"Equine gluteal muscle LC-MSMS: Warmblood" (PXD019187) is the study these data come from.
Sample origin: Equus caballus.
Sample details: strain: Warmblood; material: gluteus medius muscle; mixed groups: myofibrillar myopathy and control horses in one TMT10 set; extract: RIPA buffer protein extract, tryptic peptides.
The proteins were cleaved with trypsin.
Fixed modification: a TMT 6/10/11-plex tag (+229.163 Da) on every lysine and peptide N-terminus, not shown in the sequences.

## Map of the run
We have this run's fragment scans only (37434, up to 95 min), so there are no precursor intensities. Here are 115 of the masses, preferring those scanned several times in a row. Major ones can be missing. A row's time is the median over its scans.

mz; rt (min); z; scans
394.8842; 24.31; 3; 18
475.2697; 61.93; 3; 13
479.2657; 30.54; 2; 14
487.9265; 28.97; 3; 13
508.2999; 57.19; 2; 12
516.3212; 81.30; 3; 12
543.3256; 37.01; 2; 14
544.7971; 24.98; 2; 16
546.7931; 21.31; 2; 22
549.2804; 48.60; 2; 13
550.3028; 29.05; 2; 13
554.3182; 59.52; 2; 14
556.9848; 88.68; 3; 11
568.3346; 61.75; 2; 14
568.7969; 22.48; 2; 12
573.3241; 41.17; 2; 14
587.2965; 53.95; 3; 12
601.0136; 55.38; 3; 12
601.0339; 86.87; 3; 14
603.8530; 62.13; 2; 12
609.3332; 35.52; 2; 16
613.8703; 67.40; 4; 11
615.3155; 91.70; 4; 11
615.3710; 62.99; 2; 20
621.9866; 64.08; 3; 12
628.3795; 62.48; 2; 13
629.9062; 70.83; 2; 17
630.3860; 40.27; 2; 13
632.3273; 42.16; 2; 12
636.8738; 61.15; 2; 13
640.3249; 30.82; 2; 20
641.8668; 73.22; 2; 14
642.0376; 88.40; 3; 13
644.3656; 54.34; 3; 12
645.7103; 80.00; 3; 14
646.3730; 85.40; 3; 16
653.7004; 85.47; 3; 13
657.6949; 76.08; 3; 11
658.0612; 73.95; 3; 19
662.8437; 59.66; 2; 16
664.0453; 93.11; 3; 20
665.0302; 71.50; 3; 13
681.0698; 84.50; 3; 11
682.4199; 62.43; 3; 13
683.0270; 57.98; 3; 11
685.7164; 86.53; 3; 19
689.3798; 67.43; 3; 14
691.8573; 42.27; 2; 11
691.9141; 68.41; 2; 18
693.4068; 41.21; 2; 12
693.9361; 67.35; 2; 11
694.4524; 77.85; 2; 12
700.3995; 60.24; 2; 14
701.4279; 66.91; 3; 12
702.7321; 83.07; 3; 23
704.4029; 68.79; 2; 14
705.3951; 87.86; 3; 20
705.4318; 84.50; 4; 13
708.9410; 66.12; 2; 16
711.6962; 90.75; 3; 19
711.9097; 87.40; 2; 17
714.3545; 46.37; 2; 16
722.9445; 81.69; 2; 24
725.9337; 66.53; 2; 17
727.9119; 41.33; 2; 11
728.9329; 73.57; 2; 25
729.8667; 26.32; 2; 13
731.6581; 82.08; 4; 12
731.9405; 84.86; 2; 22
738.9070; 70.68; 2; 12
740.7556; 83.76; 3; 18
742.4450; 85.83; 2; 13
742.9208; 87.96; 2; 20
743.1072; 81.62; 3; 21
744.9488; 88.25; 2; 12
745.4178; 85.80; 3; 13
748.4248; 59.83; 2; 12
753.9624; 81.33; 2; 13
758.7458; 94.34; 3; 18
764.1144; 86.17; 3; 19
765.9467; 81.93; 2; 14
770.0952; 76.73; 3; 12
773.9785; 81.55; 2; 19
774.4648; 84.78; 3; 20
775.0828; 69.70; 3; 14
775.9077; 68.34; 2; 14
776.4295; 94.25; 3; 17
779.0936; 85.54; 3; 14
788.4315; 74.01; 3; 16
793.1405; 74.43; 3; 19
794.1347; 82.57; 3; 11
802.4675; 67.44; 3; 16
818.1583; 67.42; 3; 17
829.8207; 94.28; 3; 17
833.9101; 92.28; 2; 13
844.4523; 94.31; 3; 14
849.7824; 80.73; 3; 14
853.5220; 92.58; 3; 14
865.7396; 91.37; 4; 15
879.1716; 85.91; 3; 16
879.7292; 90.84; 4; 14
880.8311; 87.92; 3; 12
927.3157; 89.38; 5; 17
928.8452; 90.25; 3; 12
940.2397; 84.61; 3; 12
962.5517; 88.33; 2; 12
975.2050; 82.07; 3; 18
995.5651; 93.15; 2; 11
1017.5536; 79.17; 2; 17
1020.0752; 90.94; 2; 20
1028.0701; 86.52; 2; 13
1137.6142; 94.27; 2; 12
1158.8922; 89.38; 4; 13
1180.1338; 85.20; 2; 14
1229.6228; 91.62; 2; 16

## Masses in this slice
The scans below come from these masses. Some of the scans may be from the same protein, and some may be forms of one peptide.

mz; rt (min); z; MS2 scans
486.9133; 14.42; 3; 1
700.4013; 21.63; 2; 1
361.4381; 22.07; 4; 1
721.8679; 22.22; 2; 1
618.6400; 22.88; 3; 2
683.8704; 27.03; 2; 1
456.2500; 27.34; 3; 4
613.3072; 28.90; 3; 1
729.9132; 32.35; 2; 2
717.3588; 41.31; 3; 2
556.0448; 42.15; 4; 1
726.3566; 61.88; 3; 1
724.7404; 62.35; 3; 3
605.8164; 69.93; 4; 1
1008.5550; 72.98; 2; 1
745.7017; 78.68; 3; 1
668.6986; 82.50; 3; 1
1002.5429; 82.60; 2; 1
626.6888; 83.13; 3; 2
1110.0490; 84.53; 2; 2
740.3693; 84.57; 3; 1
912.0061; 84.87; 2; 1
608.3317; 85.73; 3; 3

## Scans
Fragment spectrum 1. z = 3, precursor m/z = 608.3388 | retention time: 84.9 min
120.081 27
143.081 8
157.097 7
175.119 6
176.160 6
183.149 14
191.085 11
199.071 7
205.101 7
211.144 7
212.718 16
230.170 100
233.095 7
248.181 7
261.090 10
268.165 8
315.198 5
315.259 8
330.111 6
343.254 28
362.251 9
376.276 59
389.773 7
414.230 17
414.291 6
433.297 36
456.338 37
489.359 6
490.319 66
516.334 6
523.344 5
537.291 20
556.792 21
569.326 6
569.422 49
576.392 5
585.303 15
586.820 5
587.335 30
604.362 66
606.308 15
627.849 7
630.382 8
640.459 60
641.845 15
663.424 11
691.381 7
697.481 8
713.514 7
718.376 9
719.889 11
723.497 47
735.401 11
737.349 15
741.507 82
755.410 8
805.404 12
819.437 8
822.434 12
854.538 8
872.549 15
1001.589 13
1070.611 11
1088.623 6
Assignments:
* 376.28 = y1
* 433.30 = y2
* 490.32 = y3
* 604.36 = y4
* 735.40 = y5
* 822.43 = y6
* 343.25 = b1
* 456.34 = b2
* 569.42 = b3
* 640.46 = b4
* 741.51 = b5
* 872.55 = b6
* 1001.59 = b7
* 1088.62 = b8
* 587.34 = y4-NH3
* 718.38 = y5-NH3
* 805.40 = y6-NH3
* 723.50 = b5-H2O
* 854.54 = b6-H2O
* 1070.61 = b8-H2O
* 315.26 = a1
* 713.51 = a5
* 205.10 = internal TM-CO
* 233.10 = internal TM
* 261.09 = internal ME
* 230.17 = tag ion
Best candidate: LILATMESMNGGK
Probability: 0.99
Alternatives: none found
Source protein: Aldehyde dehydrogenase 1A1 (ALDH1A1, P15437)
Probable second peptide in the scan: DFNMPLTISSLK [z=3] - y2 489.36, y3 576.39, b3 606.31, y4 663.42, b4 737.35

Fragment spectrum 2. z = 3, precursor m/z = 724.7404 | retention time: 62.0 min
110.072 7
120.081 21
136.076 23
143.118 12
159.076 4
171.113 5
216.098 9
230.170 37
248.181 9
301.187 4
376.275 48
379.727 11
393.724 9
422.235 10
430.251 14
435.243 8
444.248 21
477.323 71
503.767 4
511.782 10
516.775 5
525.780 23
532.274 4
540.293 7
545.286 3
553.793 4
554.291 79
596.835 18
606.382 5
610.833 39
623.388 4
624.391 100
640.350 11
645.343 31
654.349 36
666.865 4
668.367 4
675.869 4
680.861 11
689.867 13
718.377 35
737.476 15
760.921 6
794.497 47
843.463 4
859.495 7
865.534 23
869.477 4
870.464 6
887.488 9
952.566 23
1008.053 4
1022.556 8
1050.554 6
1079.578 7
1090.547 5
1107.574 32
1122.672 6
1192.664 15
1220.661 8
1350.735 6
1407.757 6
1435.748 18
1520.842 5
Assignments:
* 376.28 = y1
* 477.32 = y2
* 624.39 = y3
* 737.48 = y4
* 794.50 = y5
* 865.53 = y6
* 952.57 = y7
* 1122.67 = y9
* 393.72 = b5++
* 887.49 = b6
* 444.25 = b6++
* 1050.55 = b7
* 525.78 = b7++
* 1107.57 = b8
* 554.29 = b8++
* 1220.66 = b9
* 610.83 = b9++
* 654.35 = b10++
* 689.87 = b11++
* 1435.75 = b12
* 718.38 = b12++
* 606.38 = y3-H2O
* 668.37 = b4-NH3
* 869.48 = b6-H2O
* 870.46 = b6-NH3
* 435.24 = b6-H2O++
* 516.78 = b7-H2O++
* 1090.55 = b8-NH3
* 545.29 = b8-H2O++
* 645.34 = b10-H2O++
* 680.86 = b11-H2O++
* 859.50 = a6
* 1022.56 = a7
* 1079.58 = a8
* 1192.66 = a9
* 1407.76 = a12
* 143.12 = internal GL-CO
* 159.08 = internal SA
* 171.11 = internal GL
* 216.10 = internal NT
* 120.08 = imm. F
* 136.08 = imm. Y
* 230.17 = tag ion
Best candidate: RANNTTYGLSAGIFTK
Probability: 0.99
Alternatives: none found
Source protein: a variant or close relative of Aldehyde dehydrogenase 1A1 (ALDH1A1, P15437)

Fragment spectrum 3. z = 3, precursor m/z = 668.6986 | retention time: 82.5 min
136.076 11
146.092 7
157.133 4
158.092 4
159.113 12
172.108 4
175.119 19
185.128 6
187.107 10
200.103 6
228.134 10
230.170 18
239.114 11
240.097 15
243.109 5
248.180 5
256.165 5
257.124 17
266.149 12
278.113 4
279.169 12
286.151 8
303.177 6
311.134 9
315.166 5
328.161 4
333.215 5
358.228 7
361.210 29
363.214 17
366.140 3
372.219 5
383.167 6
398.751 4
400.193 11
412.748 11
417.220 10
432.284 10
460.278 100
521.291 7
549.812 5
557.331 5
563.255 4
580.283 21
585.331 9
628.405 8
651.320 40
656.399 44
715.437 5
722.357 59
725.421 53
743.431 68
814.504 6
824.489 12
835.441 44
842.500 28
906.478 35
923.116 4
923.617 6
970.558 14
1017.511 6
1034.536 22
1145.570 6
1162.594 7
Assignments:
* 175.12 = y1
* 303.18 = y2
* 417.22 = y3
* 580.28 = y4
* 651.32 = y5
* 722.36 = y6
* 835.44 = y7
* 906.48 = y8
* 1034.54 = y9
* 1162.59 = y10
* 361.21 = b1
* 460.28 = b2
* 557.33 = b3
* 656.40 = b4
* 743.43 = b5
* 842.50 = b6
* 970.56 = b7
* 158.09 = y1-NH3
* 286.15 = y2-NH3
* 400.19 = y3-NH3
* 563.26 = y4-NH3
* 1017.51 = y9-NH3
* 1145.57 = y10-NH3
* 725.42 = b5-H2O
* 824.49 = b6-H2O
* 333.22 = a1
* 432.28 = a2
* 628.41 = a4
* 715.44 = a5
* 814.50 = a6
* 157.13 = internal AL-CO
* 159.11 = internal VS-CO
* 172.11 = internal QA-CO
* 185.13 = internal AL
* 187.11 = internal VS
* 200.10 = internal QA
* 228.13 = internal VQ
* 243.11 = internal NQ
* 256.17 = internal ALA
* 257.12 = internal QQ
* 278.11 = internal YN
* 315.17 = internal SVQ
* 328.16 = internal QQA
* 136.08 = imm. Y
* 230.17 = tag ion
Best candidate: MVPVSVQQALAAYNQR
Probability: 0.99
Alternatives: none found
Source protein: Programmed cell death 6-interacting protein (PDCD6IP, A0A3Q2HWB5)

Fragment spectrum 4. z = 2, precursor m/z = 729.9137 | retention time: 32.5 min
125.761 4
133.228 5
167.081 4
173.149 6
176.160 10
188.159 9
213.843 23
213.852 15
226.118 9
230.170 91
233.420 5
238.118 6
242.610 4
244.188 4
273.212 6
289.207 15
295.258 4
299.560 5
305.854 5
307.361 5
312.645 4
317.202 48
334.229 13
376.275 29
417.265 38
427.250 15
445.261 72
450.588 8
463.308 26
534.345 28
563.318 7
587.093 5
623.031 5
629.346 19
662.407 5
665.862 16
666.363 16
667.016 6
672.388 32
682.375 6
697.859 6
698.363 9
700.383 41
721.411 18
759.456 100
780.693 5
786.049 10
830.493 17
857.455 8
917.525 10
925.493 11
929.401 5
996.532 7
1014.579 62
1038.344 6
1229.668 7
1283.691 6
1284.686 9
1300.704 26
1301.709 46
Assignments:
* 376.28 = y1
* 463.31 = y2
* 534.35 = y3
* 662.41 = y4
* 759.46 = y5
* 830.49 = y6
* 917.53 = y7
* 1014.58 = y8
* 317.20 = b1
* 445.26 = b2
* 629.35 = b4
* 700.38 = b5
* 925.49 = b7
* 996.53 = b8
* 427.25 = b2-H2O
* 682.38 = b5-H2O
* 289.21 = a1
* 417.27 = a2
* 672.39 = a5
* 721.41 = parent-NH3++
* 226.12 = internal QP
* 230.17 = tag ion
Best candidate: SQPSAPQASK
Probability: 0.99
Alternatives: none found
Source protein: Synaptopodin-2 (SYNPO2, F6QCJ5)

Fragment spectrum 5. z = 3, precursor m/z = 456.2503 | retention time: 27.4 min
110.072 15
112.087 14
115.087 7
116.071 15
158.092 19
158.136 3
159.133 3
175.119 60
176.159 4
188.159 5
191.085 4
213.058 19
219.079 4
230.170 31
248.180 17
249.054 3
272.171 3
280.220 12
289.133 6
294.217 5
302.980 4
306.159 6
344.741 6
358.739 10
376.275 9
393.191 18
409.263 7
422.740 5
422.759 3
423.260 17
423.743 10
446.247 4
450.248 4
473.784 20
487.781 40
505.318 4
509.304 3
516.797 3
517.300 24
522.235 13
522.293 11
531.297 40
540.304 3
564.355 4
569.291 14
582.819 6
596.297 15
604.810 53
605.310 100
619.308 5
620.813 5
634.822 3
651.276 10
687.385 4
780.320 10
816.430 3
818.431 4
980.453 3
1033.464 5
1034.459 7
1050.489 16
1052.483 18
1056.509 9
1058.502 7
Assignments:
* 175.12 = y1
* 306.16 = y2
* 393.19 = y3
* 522.24 = y4
* 651.28 = y5
* 780.32 = y6
* 294.22 = b1++
* 358.74 = b2++
* 423.26 = b3++
* 487.78 = b4++
* 531.30 = b5++
* 158.09 = y1-NH3
* 289.13 = y2-NH3
* 522.29 = b5-H2O++
* 450.25 = parent-H2O+++
* 112.09 = imm. R-NH3
* 230.17 = tag ion
Best candidate: KEEESMR
Probability: 0.99
Alternatives: none found
Source protein: Synaptopodin-2 (SYNPO2, F6QCJ5)

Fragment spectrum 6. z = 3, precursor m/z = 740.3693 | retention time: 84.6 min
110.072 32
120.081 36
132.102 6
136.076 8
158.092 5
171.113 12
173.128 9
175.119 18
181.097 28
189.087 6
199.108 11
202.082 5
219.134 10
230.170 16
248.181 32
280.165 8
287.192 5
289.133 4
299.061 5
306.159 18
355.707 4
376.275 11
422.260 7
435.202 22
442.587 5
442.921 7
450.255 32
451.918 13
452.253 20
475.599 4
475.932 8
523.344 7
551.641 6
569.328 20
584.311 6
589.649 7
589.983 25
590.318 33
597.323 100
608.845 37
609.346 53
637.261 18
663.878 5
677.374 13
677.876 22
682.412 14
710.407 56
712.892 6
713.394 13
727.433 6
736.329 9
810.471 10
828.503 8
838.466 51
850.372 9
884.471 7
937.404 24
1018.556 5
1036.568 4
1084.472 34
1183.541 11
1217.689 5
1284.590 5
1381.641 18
Assignments:
* 175.12 = y1
* 306.16 = y2
* 435.20 = y3
* 637.26 = y5
* 736.33 = y6
* 850.37 = y7
* 937.40 = y8
* 1084.47 = y9
* 1183.54 = y10
* 1284.59 = y11
* 1381.64 = y12
* 287.19 = b1
* 450.26 = b2
* 597.32 = b3
* 710.41 = b4
* 838.47 = b5
* 1036.57 = b7
* 158.09 = y1-NH3
* 289.13 = y2-NH3
* 1018.56 = b7-H2O
* 422.26 = a2
* 569.33 = a3
* 682.41 = a4
* 810.47 = a5
* 171.11 = internal PT-CO
* 181.10 = internal PT-H2O
* 199.11 = internal PT
* 202.08 = internal SN
* 120.08 = imm. F
* 136.08 = imm. Y
* 230.17 = tag ion
Best candidate: GYFIQPTVFSNVSDEMR
Probability: 0.99
Alternatives: none found
Source protein: Aldehyde dehydrogenase 1A1 (ALDH1A1, P15437)

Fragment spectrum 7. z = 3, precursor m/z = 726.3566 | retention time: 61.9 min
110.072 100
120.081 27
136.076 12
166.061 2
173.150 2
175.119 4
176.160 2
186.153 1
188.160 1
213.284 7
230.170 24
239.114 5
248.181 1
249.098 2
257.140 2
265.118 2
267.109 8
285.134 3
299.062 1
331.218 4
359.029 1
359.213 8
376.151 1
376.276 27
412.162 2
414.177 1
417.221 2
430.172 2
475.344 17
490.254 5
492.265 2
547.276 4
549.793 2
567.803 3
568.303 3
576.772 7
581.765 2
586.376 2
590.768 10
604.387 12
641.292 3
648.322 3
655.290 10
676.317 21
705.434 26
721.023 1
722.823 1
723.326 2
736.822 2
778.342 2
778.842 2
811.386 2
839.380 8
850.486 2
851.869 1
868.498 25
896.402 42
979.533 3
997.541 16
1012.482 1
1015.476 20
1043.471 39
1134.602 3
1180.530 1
Assignments:
* 376.28 = y1
* 475.34 = y2
* 604.39 = y3
* 705.43 = y4
* 868.50 = y5
* 997.54 = y6
* 1134.60 = y7
* 567.80 = y7++
* 359.21 = b1
* 490.25 = b2
* 547.28 = b3
* 676.32 = b4
* 839.38 = b5
* 896.40 = b6
* 1043.47 = b7
* 1180.53 = b8
* 590.77 = b8++
* 655.29 = b9++
* 736.82 = b10++
* 851.87 = b12++
* 586.38 = y3-H2O
* 850.49 = y5-H2O
* 979.53 = y6-H2O
* 581.77 = b8-H2O++
* 778.34 = b11-H2O++
* 331.22 = a1
* 648.32 = a4
* 811.39 = a5
* 1015.48 = a7
* 239.11 = internal HE-CO
* 249.10 = internal HE-H2O
* 257.14 = internal FH-CO
* 265.12 = internal YT
* 267.11 = internal HE
* 285.13 = internal FH
* 412.16 = internal HEY-H2O
* 414.18 = internal FHE
* 430.17 = internal HEY
* 110.07 = imm. H
* 120.08 = imm. F
* 136.08 = imm. Y
* 230.17 = tag ion
* 568.30 = y7++ iso1
* 778.84 = b11-H2O++ iso1
Best candidate: EMGEYGFHEYTEVK
Probability: 0.99
Alternatives: none found
Source protein: Aldehyde dehydrogenase 1A1 (ALDH1A1, P15437)

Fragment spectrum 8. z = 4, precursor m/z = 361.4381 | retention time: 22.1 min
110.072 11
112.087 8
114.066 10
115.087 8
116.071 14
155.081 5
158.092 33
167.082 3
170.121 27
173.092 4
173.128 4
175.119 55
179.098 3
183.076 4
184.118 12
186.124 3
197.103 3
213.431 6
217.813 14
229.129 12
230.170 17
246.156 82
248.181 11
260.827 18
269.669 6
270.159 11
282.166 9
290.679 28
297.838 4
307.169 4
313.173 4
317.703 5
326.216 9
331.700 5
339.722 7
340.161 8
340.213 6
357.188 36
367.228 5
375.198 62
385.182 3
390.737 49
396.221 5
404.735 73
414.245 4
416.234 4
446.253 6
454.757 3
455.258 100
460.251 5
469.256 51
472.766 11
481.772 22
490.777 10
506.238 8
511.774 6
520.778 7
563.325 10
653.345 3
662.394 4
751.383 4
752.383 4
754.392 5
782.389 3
Assignments:
* 175.12 = y1
* 246.16 = y2
* 375.20 = y3
* 506.24 = y4
* 367.23 = b1
* 184.12 = b1++
* 290.68 = b3++
* 340.21 = b4++
* 404.74 = b5++
* 270.16 = b5+++
* 469.26 = b6++
* 313.17 = b6+++
* 158.09 = y1-NH3
* 229.13 = y2-NH3
* 357.19 = y3-H2O
* 179.10 = y3-H2O++
* 563.33 = b3-NH3
* 282.17 = b3-NH3++
* 662.39 = b4-NH3
* 331.70 = b4-NH3++
* 396.22 = b5-NH3++
* 460.25 = b6-H2O++
* 110.07 = imm. H
* 112.09 = imm. R-NH3
* 230.17 = tag ion
Best candidate: HGRVEEMEAR
Probability: 0.99
Alternatives: none found
Source protein: 5'-AMP-activated protein kinase catalytic subunit alpha-2 (PRKAA2, A0A9L0RF40)

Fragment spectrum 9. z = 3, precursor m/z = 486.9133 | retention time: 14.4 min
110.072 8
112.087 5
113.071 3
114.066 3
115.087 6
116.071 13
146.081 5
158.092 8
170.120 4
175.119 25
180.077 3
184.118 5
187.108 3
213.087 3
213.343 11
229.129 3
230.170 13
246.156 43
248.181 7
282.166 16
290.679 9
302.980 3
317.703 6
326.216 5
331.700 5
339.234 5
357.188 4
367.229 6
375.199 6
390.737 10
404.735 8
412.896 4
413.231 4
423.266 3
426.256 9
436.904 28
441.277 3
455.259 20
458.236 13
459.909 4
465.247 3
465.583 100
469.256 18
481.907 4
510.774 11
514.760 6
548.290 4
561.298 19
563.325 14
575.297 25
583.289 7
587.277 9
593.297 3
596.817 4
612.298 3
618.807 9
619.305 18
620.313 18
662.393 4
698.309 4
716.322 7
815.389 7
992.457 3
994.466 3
Relative to scan 8, the neutral mass is about 15.99 Da heavier. The peaks in common include that scan's b1, b1++, b3++, b5++, b6++, y1, y2 and y3.
Assignments:
* 175.12 = y1
* 246.16 = y2
* 375.20 = y3
* 367.23 = b1
* 184.12 = b1++
* 290.68 = b3++
* 404.74 = b5++
* 469.26 = b6++
* 158.09 = y1-NH3
* 229.13 = y2-NH3
* 357.19 = y3-H2O
* 458.24 = y4-CH4SO
* 587.28 = y5-CH4SO
* 716.32 = y6-CH4SO
* 815.39 = y7-CH4SO
* 563.33 = b3-NH3
* 282.17 = b3-NH3++
* 662.39 = b4-NH3
* 331.70 = b4-NH3++
* 339.23 = a1
* 465.58 = parent-CH4SO+++
* 110.07 = imm. H
* 112.09 = imm. R-NH3
* 230.17 = tag ion
Best candidate: HGRVEEM[+15.9949]EAR
Probability: 0.99
Alternatives: none found
Source protein: 5'-AMP-activated protein kinase catalytic subunit alpha-2 (PRKAA2, A0A9L0RF40)

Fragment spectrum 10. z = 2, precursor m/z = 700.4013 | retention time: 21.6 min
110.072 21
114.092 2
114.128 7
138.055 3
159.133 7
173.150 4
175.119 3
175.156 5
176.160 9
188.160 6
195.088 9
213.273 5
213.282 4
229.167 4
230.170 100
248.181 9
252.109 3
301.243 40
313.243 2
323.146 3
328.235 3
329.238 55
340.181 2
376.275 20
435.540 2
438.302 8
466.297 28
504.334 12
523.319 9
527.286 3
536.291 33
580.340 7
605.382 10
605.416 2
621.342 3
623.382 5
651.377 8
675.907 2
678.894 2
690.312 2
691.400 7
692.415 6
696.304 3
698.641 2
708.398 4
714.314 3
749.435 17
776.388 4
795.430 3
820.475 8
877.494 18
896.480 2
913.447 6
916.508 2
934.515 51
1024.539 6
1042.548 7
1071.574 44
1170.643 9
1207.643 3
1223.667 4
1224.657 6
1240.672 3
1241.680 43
Assignments:
* 376.28 = y1
* 504.33 = y2
* 605.38 = y3
* 692.42 = y4
* 749.44 = y5
* 820.48 = y6
* 877.49 = y7
* 934.52 = y8
* 1071.57 = y9
* 536.29 = y9++
* 329.24 = b1
* 466.30 = b2
* 523.32 = b3
* 580.34 = b4
* 651.38 = b5
* 708.40 = b6
* 795.43 = b7
* 896.48 = b8
* 1024.54 = b9
* 916.51 = y8-H2O
* 527.29 = y9-H2O++
* 301.24 = a1
* 438.30 = a2
* 623.38 = a5
* 691.40 = parent-H2O++
* 195.09 = internal HG
* 252.11 = internal HGG
* 323.15 = internal HGGA
* 110.07 = imm. H
* 230.17 = tag ion
Best candidate: VHGGAGSTQK
Probability: 0.99
Alternatives: none found
Source protein: PDZ and LIM domain protein 3 (PDLIM3, F6RZN9)

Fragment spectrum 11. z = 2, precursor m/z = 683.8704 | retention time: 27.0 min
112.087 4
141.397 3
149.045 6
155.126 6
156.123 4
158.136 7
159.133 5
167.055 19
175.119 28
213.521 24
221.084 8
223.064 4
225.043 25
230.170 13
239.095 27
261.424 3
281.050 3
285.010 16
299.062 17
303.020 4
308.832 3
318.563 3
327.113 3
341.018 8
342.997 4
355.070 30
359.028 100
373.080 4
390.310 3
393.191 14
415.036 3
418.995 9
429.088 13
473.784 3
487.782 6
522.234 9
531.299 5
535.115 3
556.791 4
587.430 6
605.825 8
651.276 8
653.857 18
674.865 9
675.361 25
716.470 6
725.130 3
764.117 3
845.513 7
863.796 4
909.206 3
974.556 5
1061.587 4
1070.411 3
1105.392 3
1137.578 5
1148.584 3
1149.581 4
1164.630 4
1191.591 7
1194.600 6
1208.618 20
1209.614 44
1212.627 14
Same neutral mass as scan 5, in a different charge state and at about the same time. The peaks in common include scan 5's b4++, b5++, y1, y3, y4 and y5.
Assignments:
* 175.12 = y1
* 393.19 = y3
* 522.23 = y4
* 651.28 = y5
* 587.43 = b1
* 716.47 = b2
* 845.51 = b3
* 974.56 = b4
* 487.78 = b4++
* 1061.59 = b5
* 531.30 = b5++
* 674.87 = parent-H2O++
* 675.36 = parent-NH3++
* 112.09 = imm. R-NH3
* 230.17 = tag ion
Best candidate: KEEESMR
Probability: 0.99
Alternatives: none found
Source protein: Synaptopodin-2 (SYNPO2, F6QCJ5)

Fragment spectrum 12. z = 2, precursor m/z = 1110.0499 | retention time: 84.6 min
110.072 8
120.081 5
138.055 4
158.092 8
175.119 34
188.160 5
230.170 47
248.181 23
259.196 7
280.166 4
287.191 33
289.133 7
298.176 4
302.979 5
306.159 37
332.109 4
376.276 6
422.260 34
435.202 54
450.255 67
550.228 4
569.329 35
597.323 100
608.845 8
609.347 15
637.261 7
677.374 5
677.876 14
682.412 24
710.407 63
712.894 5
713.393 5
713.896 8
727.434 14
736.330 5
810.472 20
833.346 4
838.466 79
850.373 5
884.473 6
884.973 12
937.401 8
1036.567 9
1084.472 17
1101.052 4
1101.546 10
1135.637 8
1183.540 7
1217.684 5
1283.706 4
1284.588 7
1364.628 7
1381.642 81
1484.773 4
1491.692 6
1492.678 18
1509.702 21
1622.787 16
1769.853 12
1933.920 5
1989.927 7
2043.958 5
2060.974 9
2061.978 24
Same neutral mass as scan 6, in a different charge state and at about the same time. The peaks in common include that scan's y5, y6, y7, y8, y9, y10, y11 and y12.
Assignments:
* 175.12 = y1
* 306.16 = y2
* 435.20 = y3
* 550.23 = y4
* 637.26 = y5
* 736.33 = y6
* 850.37 = y7
* 937.40 = y8
* 1084.47 = y9
* 1183.54 = y10
* 1284.59 = y11
* 1381.64 = y12
* 1509.70 = y13
* 1622.79 = y14
* 1769.85 = y15
* 287.19 = b1
* 450.26 = b2
* 597.32 = b3
* 710.41 = b4
* 838.47 = b5
* 1036.57 = b7
* 1135.64 = b8
* 158.09 = y1-NH3
* 289.13 = y2-NH3
* 833.35 = y7-NH3
* 1491.69 = y13-H2O
* 1492.68 = y13-NH3
* 259.20 = a1
* 422.26 = a2
* 569.33 = a3
* 682.41 = a4
* 810.47 = a5
* 1101.05 = parent-H2O++
* 1101.55 = parent-NH3++
* 280.17 = internal PTV-H2O
* 298.18 = internal PTV
* 332.11 = internal SDE
* 120.08 = imm. F
* 230.17 = tag ion
Best candidate: GYFIQPTVFSNVSDEMR
Probability: 0.99
Alternatives: none found
Source protein: Aldehyde dehydrogenase 1A1 (ALDH1A1, P15437)

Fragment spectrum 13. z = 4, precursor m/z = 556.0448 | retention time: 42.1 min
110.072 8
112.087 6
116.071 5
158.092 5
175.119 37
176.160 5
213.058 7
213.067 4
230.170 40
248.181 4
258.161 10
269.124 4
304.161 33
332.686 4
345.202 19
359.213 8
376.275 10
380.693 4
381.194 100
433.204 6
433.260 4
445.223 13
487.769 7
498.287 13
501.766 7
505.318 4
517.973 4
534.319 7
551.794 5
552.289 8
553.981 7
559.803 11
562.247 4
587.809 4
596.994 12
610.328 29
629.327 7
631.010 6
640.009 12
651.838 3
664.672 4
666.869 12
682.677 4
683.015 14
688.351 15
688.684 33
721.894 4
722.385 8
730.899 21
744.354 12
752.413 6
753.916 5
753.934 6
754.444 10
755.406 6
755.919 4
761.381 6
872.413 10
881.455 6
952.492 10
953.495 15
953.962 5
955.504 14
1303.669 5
Assignments:
* 175.12 = y1
* 304.16 = y2
* 433.20 = y3
* 562.25 = y4
* 559.80 = y7++
* 610.33 = y8++
* 666.87 = y9++
* 730.90 = y10++
* 359.21 = b1
* 258.16 = b2++
* 761.38 = b4
* 381.19 = b4++
* 445.22 = b5++
* 501.77 = b6++
* 552.29 = b7++
* 587.81 = b8++
* 651.84 = b9++
* 553.98 = b10+++
* 596.99 = b11+++
* 640.01 = b12+++
* 158.09 = y1-NH3
* 721.89 = y10-H2O++
* 722.39 = y10-NH3++
* 498.29 = b2-NH3
* 629.33 = b3-NH3
* 744.35 = b4-NH3
* 872.41 = b5-NH3
* 551.79 = parent-NH3++++
* 112.09 = imm. R-NH3
* 230.17 = tag ion
Best candidate: ERMDQITAQKEEER
Probability: 0.99
Alternatives: none found
Source protein: Synaptopodin-2 (SYNPO2, F6QCJ5)

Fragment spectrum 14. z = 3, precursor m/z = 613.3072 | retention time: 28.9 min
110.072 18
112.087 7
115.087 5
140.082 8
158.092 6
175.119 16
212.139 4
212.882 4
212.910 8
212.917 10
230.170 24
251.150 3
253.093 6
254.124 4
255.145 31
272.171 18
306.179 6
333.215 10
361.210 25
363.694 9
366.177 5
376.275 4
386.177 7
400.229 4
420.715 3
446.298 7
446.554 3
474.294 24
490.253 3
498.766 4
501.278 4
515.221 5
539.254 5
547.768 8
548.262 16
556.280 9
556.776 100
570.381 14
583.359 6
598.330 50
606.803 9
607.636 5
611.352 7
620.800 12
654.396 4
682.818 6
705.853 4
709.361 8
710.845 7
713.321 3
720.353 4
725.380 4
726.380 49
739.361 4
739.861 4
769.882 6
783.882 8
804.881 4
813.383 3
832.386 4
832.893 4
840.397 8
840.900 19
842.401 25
Assignments:
* 175.12 = y1
* 272.17 = y2
* 400.23 = y3
* 501.28 = y4
* 598.33 = y5
* 842.40 = y7
* 556.78 = y9++
* 682.82 = y11++
* 739.36 = y12++
* 361.21 = b1
* 474.29 = b2
* 611.35 = b3
* 306.18 = b3++
* 726.38 = b4
* 363.69 = b4++
* 420.72 = b5++
* 498.77 = b6++
* 556.28 = b7++
* 620.80 = b8++
* 783.88 = b11++
* 158.09 = y1-NH3
* 255.15 = y2-NH3
* 709.36 = y6-H2O
* 548.26 = y9-NH3++
* 490.25 = b6-NH3++
* 547.77 = b7-NH3++
* 710.85 = b10-H2O++
* 333.22 = a1
* 446.30 = a2
* 583.36 = a3
* 607.64 = parent-NH3+++
* 251.15 = internal LH
* 253.09 = internal HD
* 366.18 = internal LHD
* 386.18 = internal DNR
* 515.22 = internal NRDE
* 110.07 = imm. H
* 112.09 = imm. R-NH3
* 230.17 = tag ion
* 739.86 = y12++ iso1
Best candidate: MLHDNRDEPTQPR
Probability: 0.99
Alternatives: none found
Source protein: PDZ and LIM domain protein 3 (PDLIM3, F6RZN9)

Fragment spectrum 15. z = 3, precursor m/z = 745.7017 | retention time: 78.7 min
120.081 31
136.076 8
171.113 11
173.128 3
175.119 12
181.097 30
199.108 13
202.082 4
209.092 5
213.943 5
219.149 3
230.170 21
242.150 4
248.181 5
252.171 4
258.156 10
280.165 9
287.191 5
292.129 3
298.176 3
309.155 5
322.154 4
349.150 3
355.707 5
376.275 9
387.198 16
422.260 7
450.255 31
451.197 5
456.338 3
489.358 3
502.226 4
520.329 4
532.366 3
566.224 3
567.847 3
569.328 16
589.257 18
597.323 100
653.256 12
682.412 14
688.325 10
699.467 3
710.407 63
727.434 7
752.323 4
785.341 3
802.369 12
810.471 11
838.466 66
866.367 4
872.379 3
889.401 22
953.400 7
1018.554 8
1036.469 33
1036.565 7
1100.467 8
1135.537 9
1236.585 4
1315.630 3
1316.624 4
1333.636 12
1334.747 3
Compared with scan 6, this peptide measures about 16.00 Da heavier. Recurring here: scan 6's b1, b2, b3, b4, b5, b7 and y1. Shifted by that mass: that scan's y2 to 322.15, y3 to 451.20, y5 to 653.26, y6 to 752.32, y7 to 866.37.
Assignments:
* 175.12 = y1
* 322.15 = y2
* 451.20 = y3
* 566.22 = y4
* 653.26 = y5
* 752.32 = y6
* 866.37 = y7
* 953.40 = y8
* 1100.47 = y9
* 287.19 = b1
* 450.26 = b2
* 597.32 = b3
* 710.41 = b4
* 838.47 = b5
* 1036.57 = b7
* 258.16 = y2-CH4SO
* 387.20 = y3-CH4SO
* 502.23 = y4-CH4SO
* 589.26 = y5-CH4SO
* 688.33 = y6-CH4SO
* 802.37 = y7-CH4SO
* 889.40 = y8-CH4SO
* 1036.47 = y9-CH4SO
* 1135.54 = y10-CH4SO
* 1236.59 = y11-CH4SO
* 1333.64 = y12-CH4SO
* 1018.55 = b7-H2O
* 422.26 = a2
* 569.33 = a3
* 682.41 = a4
* 810.47 = a5
* 171.11 = internal PT-CO
* 181.10 = internal PT-H2O
* 199.11 = internal PT
* 202.08 = internal SN
* 242.15 = internal IQ
* 280.17 = internal PTV-H2O
* 298.18 = internal PTV
* 349.15 = internal FSN
* 120.08 = imm. F
* 136.08 = imm. Y
* 230.17 = tag ion
Best candidate: GYFIQPTVFSNVSDEM[+15.9949]R
Probability: 0.99
Alternatives: none found
Source protein: Aldehyde dehydrogenase 1A1 (ALDH1A1, P15437)

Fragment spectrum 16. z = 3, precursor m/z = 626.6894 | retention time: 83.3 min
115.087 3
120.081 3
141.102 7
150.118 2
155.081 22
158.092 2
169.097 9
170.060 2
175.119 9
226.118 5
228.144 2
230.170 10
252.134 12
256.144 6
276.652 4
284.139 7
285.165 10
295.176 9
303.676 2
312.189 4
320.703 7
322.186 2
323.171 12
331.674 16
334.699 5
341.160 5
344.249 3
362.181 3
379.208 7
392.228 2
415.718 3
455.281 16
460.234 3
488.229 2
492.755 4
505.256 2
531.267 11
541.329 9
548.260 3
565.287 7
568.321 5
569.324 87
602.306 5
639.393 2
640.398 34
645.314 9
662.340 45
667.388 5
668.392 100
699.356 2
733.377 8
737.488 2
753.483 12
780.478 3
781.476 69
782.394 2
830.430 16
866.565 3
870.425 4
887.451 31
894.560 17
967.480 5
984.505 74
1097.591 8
Assignments:
* 175.12 = y1
* 322.19 = y2
* 379.21 = y3
* 565.29 = y4
* 662.34 = y5
* 331.67 = y5++
* 733.38 = y6
* 830.43 = y7
* 415.72 = y7++
* 887.45 = y8
* 984.51 = y9
* 492.76 = y9++
* 1097.59 = y10
* 455.28 = b2
* 569.32 = b3
* 668.39 = b4
* 781.48 = b5
* 894.56 = b6
* 158.09 = y1-NH3
* 362.18 = y3-NH3
* 548.26 = y4-NH3
* 645.31 = y5-NH3
* 870.43 = y8-NH3
* 967.48 = y9-NH3
* 541.33 = a3
* 640.40 = a4
* 753.48 = a5
* 866.57 = a6
* 141.10 = internal PA-CO
* 155.08 = internal PG
* 169.10 = internal PA
* 226.12 = internal GPA
* 252.13 = internal PGP
* 256.14 = internal PW-CO
* 284.14 = internal PW
* 323.17 = internal PGPA
* 341.16 = internal PWG
* 488.23 = internal PWGF
* 120.08 = imm. F
* 230.17 = tag ion
Best candidate: PQNVILPGPAPWGFR
Probability: 0.99
Alternatives: none found
Source protein: PDZ and LIM domain protein 3 (PDLIM3, F6RZN9)

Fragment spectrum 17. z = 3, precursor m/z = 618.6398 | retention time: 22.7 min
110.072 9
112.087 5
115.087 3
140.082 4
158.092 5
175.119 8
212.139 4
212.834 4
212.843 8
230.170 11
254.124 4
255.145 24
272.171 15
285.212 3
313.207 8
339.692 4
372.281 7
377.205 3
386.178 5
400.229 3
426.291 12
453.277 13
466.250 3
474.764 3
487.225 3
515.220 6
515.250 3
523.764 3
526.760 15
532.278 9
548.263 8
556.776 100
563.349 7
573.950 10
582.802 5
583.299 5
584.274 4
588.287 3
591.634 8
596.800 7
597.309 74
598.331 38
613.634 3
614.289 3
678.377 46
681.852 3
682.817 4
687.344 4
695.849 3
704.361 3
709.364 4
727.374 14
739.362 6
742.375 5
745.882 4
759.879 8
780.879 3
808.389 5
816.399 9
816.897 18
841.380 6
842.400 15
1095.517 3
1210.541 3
Against scan 14, the neutral mass is about 16.00 Da heavier. Shared peaks include that scan's y1, y2, y3, y5, y7, y9++, y11++ and y12++. Shifted by that mass: scan 14's b1 to 377.21, b4 to 742.38.
Assignments:
* 175.12 = y1
* 272.17 = y2
* 400.23 = y3
* 598.33 = y5
* 727.37 = y6
* 842.40 = y7
* 556.78 = y9++
* 614.29 = y10++
* 682.82 = y11++
* 739.36 = y12++
* 377.21 = b1
* 742.38 = b4
* 158.09 = y1-NH3
* 255.15 = y2-NH3
* 709.36 = y6-H2O
* 1095.52 = y9-NH3
* 548.26 = y9-NH3++
* 1210.54 = y10-NH3
* 426.29 = b2-CH4SO
* 563.35 = b3-CH4SO
* 678.38 = b4-CH4SO
* 597.31 = parent-CH4SO+++
* 386.18 = internal DNR
* 515.22 = internal NRDE
* 110.07 = imm. H
* 112.09 = imm. R-NH3
* 230.17 = tag ion
Best candidate: M[+15.9949]LHDNRDEPTQPR
Probability: 0.99
Alternatives: none found
Source protein: PDZ and LIM domain protein 3 (PDLIM3, F6RZN9)

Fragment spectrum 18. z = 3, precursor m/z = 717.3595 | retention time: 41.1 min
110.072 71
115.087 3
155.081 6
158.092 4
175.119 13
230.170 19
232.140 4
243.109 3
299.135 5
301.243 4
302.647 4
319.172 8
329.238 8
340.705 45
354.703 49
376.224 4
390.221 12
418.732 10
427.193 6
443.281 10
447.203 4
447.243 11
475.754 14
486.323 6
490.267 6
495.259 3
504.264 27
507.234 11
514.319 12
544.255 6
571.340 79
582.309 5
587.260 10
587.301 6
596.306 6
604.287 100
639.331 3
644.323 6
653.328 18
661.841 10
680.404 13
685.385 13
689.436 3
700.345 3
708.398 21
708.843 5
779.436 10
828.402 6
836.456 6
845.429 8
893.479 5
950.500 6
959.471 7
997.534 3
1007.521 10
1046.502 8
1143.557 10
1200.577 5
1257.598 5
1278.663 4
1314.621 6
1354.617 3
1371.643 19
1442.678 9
Assignments:
* 175.12 = y1
* 232.14 = y2
* 319.17 = y3
* 507.23 = y5
* 604.29 = y6
* 302.65 = y6++
* 845.43 = y8
* 959.47 = y9
* 1046.50 = y10
* 1143.56 = y11
* 1200.58 = y12
* 1257.60 = y13
* 1314.62 = y14
* 1371.64 = y15
* 1442.68 = y16
* 329.24 = b1
* 443.28 = b2
* 514.32 = b3
* 571.34 = b4
* 708.40 = b5
* 354.70 = b5++
* 779.44 = b6
* 390.22 = b6++
* 836.46 = b7
* 418.73 = b7++
* 893.48 = b8
* 447.24 = b8++
* 950.50 = b9
* 475.75 = b9++
* 1007.52 = b10
* 504.26 = b10++
* 596.31 = b12++
* 653.33 = b13++
* 158.09 = y1-NH3
* 587.26 = y6-NH3
* 700.35 = y7-NH3
* 828.40 = y8-NH3
* 1354.62 = y15-NH3
* 495.26 = b10-H2O++
* 587.30 = b12-H2O++
* 644.32 = b13-H2O++
* 708.84 = b14-NH3++
* 301.24 = a1
* 486.32 = a3
* 680.40 = a5
* 155.08 = internal GP
* 243.11 = internal NQ
* 299.14 = internal PSN
* 427.19 = internal PSNQ
* 110.07 = imm. H
* 230.17 = tag ion
Best candidate: VNAGHAGGGGPSNQLPGMSGR
Probability: 0.99
Alternatives: none found
Source protein: Synaptopodin-2 (SYNPO2, F6QCJ5)

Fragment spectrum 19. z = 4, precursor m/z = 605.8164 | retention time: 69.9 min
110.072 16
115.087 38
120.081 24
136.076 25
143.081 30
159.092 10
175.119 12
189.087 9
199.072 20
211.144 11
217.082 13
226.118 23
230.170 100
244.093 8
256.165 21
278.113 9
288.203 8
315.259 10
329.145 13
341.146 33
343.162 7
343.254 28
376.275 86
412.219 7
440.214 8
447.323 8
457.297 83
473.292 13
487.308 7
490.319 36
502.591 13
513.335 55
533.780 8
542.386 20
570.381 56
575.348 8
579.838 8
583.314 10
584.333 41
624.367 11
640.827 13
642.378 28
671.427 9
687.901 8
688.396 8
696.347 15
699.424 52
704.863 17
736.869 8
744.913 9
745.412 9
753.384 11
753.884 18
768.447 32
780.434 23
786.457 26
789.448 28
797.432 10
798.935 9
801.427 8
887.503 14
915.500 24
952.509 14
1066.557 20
Assignments:
* 376.28 = y1
* 513.34 = y2
* 642.38 = y3
* 789.45 = y4
* 952.51 = y5
* 1066.56 = y6
* 533.78 = y6++
* 583.31 = y7++
* 640.83 = y8++
* 704.86 = y9++
* 753.38 = y10++
* 502.59 = y10+++
* 343.25 = b1
* 457.30 = b2
* 570.38 = b3
* 699.42 = b4
* 786.46 = b5
* 915.50 = b6
* 624.37 = y3-H2O
* 696.35 = y9-NH3++
* 768.45 = b5-H2O
* 315.26 = a1
* 542.39 = a3
* 671.43 = a4
* 887.50 = a6
* 189.09 = internal ES-CO
* 199.07 = internal ES-H2O
* 217.08 = internal ES
* 226.12 = internal PQ
* 244.09 = internal QD
* 278.11 = internal NY
* 329.15 = internal DVN
* 341.15 = internal PQD
* 343.16 = internal QDV
* 440.21 = internal PQDV
* 110.07 = imm. H
* 120.08 = imm. F
* 136.08 = imm. Y
* 230.17 = tag ion
* 753.88 = y10++ iso1
Best candidate: INLESEPQDVNYFEHK
Probability: 0.99
Alternatives: none found
Source protein: PDZ and LIM domain protein 3 (PDLIM3, F6RZN9)

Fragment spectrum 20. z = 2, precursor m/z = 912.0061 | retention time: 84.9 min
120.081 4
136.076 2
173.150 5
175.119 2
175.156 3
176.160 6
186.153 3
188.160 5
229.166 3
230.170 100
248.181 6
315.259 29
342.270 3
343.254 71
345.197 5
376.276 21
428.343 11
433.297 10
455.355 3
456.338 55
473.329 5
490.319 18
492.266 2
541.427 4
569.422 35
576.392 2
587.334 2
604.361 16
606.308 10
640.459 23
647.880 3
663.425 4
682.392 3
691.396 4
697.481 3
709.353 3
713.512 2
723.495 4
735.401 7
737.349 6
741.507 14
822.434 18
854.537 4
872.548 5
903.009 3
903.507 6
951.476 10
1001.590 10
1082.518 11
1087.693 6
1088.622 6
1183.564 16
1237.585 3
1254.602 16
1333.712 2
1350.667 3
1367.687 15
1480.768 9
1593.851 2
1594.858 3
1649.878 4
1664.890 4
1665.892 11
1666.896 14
Same neutral mass as scan 1, in a different charge state and at about the same time. Shared peaks include scan 1's b7, b8, y1, y2, y3, y4, y5 and y6.
Assignments:
* 376.28 = y1
* 433.30 = y2
* 490.32 = y3
* 604.36 = y4
* 735.40 = y5
* 822.43 = y6
* 951.48 = y7
* 1082.52 = y8
* 1183.56 = y9
* 1254.60 = y10
* 1367.69 = y11
* 1480.77 = y12
* 343.25 = b1
* 456.34 = b2
* 569.42 = b3
* 640.46 = b4
* 741.51 = b5
* 872.55 = b6
* 1001.59 = b7
* 1088.62 = b8
* 1333.71 = b10
* 587.33 = y4-NH3
* 1237.59 = y10-NH3
* 1350.67 = y11-NH3
* 723.50 = b5-H2O
* 854.54 = b6-H2O
* 315.26 = a1
* 428.34 = a2
* 541.43 = a3
* 713.51 = a5
* 903.01 = parent-H2O++
* 903.51 = parent-NH3++
* 230.17 = tag ion
Best candidate: LILATMESMNGGK
Probability: 0.99
Alternatives: none found
Source protein: Aldehyde dehydrogenase 1A1 (ALDH1A1, P15437)
Probable second peptide in the scan: DFNMPLTISSLK [z=2] - b2 492.27, y3 576.39, b3 606.31, y4 663.43, b4 737.35, y8 1087.69

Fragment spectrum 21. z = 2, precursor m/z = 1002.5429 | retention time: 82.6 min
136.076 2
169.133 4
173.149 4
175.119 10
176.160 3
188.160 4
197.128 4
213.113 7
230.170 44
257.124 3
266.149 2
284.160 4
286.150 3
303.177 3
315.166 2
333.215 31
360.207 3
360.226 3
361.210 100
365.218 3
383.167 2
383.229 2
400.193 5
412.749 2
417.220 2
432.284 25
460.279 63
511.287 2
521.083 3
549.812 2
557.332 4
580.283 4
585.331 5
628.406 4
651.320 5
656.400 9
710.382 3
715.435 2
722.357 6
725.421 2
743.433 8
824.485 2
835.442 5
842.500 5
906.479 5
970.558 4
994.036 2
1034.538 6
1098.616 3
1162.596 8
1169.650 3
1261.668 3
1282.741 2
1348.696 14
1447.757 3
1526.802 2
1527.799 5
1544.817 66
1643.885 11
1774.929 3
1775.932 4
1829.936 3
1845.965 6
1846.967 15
Same neutral mass as scan 3, in a different charge state and at about the same time. Shared peaks include that scan's y3, y4, y5, y6, y7, y8, y9 and y10.
Assignments:
* 175.12 = y1
* 303.18 = y2
* 417.22 = y3
* 580.28 = y4
* 651.32 = y5
* 722.36 = y6
* 835.44 = y7
* 906.48 = y8
* 1034.54 = y9
* 1162.60 = y10
* 1261.67 = y11
* 1348.70 = y12
* 1447.76 = y13
* 1544.82 = y14
* 1643.89 = y15
* 361.21 = b1
* 460.28 = b2
* 557.33 = b3
* 656.40 = b4
* 743.43 = b5
* 842.50 = b6
* 970.56 = b7
* 1098.62 = b8
* 1169.65 = b9
* 1282.74 = b10
* 286.15 = y2-NH3
* 400.19 = y3-NH3
* 1526.80 = y14-H2O
* 1527.80 = y14-NH3
* 725.42 = b5-H2O
* 824.49 = b6-H2O
* 333.22 = a1
* 432.28 = a2
* 628.41 = a4
* 715.44 = a5
* 994.04 = parent-NH3++
* 169.13 = internal VP-CO
* 197.13 = internal VP
* 257.12 = internal QQ
* 266.15 = internal PVS-H2O
* 284.16 = internal PVS
* 315.17 = internal SVQ
* 383.23 = internal VPVS
* 511.29 = internal PVSVQ
* 136.08 = imm. Y
* 230.17 = tag ion
Best candidate: MVPVSVQQALAAYNQR
Probability: 0.99
Alternatives: none found
Source protein: Programmed cell death 6-interacting protein (PDCD6IP, A0A3Q2HWB5)

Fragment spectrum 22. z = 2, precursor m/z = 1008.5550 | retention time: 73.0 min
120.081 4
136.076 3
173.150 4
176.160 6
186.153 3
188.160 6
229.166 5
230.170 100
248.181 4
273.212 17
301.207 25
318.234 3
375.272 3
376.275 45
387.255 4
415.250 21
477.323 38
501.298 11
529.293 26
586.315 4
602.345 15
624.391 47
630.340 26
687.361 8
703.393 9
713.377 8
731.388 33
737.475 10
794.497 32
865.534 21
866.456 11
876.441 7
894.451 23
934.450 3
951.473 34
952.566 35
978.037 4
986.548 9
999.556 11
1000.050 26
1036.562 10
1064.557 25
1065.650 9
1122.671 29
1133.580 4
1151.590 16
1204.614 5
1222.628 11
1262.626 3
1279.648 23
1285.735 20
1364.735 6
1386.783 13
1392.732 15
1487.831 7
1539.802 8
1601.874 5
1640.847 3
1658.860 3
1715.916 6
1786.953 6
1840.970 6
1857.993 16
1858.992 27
Compared with scan 2, this peptide measures about 156.10 Da lighter. The peaks in common include that scan's y1, y2, y3, y4, y5, y6, y7 and y9. Moved by the same mass: scan 2's b6 to 731.39 (b5 here), b7 to 894.45 (b6 here), b8 to 951.47 (b7 here), b9 to 1064.56 (b8 here), b12 to 1279.65 (b11 here).
Assignments:
* 376.28 = y1
* 477.32 = y2
* 624.39 = y3
* 737.48 = y4
* 794.50 = y5
* 865.53 = y6
* 952.57 = y7
* 1065.65 = y8
* 1122.67 = y9
* 1285.74 = y10
* 1386.78 = y11
* 1487.83 = y12
* 1601.87 = y13
* 1715.92 = y14
* 301.21 = b1
* 415.25 = b2
* 529.29 = b3
* 630.34 = b4
* 731.39 = b5
* 894.45 = b6
* 951.47 = b7
* 1064.56 = b8
* 1151.59 = b9
* 1222.63 = b10
* 1279.65 = b11
* 1392.73 = b12
* 1539.80 = b13
* 1640.85 = b14
* 713.38 = b5-H2O
* 876.44 = b6-H2O
* 934.45 = b7-NH3
* 1133.58 = b9-H2O
* 1204.61 = b10-H2O
* 1262.63 = b11-NH3
* 273.21 = a1
* 387.26 = a2
* 501.30 = a3
* 602.35 = a4
* 703.39 = a5
* 866.46 = a6
* 1036.56 = a8
* 1364.74 = a12
* 999.56 = parent-H2O++
* 1000.05 = parent-NH3++
* 120.08 = imm. F
* 136.08 = imm. Y
* 230.17 = tag ion
Best candidate: ANNTTYGLSAGIFTK
Probability: 0.99
Alternatives: none found
Source protein: a variant or close relative of Aldehyde dehydrogenase 1A1 (ALDH1A1, P15437)

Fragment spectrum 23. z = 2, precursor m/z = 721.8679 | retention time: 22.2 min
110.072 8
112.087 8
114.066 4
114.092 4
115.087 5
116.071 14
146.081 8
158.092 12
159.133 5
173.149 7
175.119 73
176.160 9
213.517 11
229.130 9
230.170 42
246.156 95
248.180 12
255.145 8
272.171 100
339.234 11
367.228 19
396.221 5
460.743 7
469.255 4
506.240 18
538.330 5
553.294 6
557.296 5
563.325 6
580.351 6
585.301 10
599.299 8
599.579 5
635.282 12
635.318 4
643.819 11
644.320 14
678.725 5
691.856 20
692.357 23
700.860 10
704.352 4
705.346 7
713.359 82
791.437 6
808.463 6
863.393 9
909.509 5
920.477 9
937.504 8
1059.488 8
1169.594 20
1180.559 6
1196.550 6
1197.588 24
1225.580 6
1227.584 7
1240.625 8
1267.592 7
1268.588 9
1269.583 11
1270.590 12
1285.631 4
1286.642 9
The same neutral mass as scan 8, at another charge and at about the same time. Shared peaks include scan 8's b1, b6++, y1, y2 and y4.
Assignments:
* 175.12 = y1
* 246.16 = y2
* 506.24 = y4
* 635.28 = y5
* 863.39 = y7
* 367.23 = b1
* 580.35 = b3
* 808.46 = b5
* 937.50 = b6
* 469.26 = b6++
* 1197.59 = b8
* 599.30 = b8++
* 158.09 = y1-NH3
* 229.13 = y2-NH3
* 1059.49 = y9-NH3
* 563.33 = b3-NH3
* 791.44 = b5-NH3
* 396.22 = b5-NH3++
* 920.48 = b6-NH3
* 460.74 = b6-NH3++
* 1180.56 = b8-NH3
* 339.23 = a1
* 909.51 = a6
* 1169.59 = a8
* 713.36 = parent-NH3++
* 110.07 = imm. H
* 112.09 = imm. R-NH3
* 230.17 = tag ion
Best candidate: HGRVEEMEAR
Probability: 0.99
Alternatives: none found
Source protein: 5'-AMP-activated protein kinase catalytic subunit alpha-2 (PRKAA2, A0A9L0RF40)

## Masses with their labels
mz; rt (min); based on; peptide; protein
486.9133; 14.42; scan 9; HGRVEEM[+15.9949]EAR; PRKAA2
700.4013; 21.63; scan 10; VHGGAGSTQK; PDLIM3
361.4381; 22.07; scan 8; HGRVEEMEAR; PRKAA2
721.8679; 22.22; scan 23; HGRVEEMEAR; PRKAA2
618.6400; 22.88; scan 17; M[+15.9949]LHDNRDEPTQPR; PDLIM3
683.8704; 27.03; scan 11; KEEESMR; SYNPO2
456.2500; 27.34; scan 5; KEEESMR; SYNPO2
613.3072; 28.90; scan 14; MLHDNRDEPTQPR; PDLIM3
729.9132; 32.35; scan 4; SQPSAPQASK; SYNPO2
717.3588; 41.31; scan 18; VNAGHAGGGGPSNQLPGMSGR; SYNPO2
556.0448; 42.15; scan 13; ERMDQITAQKEEER; SYNPO2
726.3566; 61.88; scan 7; EMGEYGFHEYTEVK; ALDH1A1
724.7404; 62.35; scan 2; RANNTTYGLSAGIFTK; a variant or close relative of ALDH1A1
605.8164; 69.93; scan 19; INLESEPQDVNYFEHK; PDLIM3
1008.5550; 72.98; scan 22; ANNTTYGLSAGIFTK; a variant or close relative of ALDH1A1
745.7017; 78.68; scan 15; GYFIQPTVFSNVSDEM[+15.9949]R; ALDH1A1
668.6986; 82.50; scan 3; MVPVSVQQALAAYNQR; PDCD6IP
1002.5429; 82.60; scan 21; MVPVSVQQALAAYNQR; PDCD6IP
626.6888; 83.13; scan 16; PQNVILPGPAPWGFR; PDLIM3
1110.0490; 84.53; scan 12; GYFIQPTVFSNVSDEMR; ALDH1A1
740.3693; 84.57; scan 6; GYFIQPTVFSNVSDEMR; ALDH1A1
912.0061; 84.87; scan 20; LILATMESMNGGK; ALDH1A1
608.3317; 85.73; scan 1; LILATMESMNGGK; ALDH1A1

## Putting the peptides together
- Scans 1, 2, 6, 7, 12, 15, 20 and 22: 5 peptides of Aldehyde dehydrogenase 1A1 (ALDH1A1, P15437) or of its close relatives.
- Scans 4, 5, 11, 13 and 18: 4 peptides of Synaptopodin-2 (SYNPO2, F6QCJ5). These scans cover residues 500-513, 539-545, 851-871 and 940-949 of its 1264 residues.
- Scans 10, 14, 16, 17 and 19: 4 peptides of PDZ and LIM domain protein 3 (PDLIM3, F6RZN9). These scans cover residues 2-16, 103-118, 148-160 and 191-200 of its 274 residues.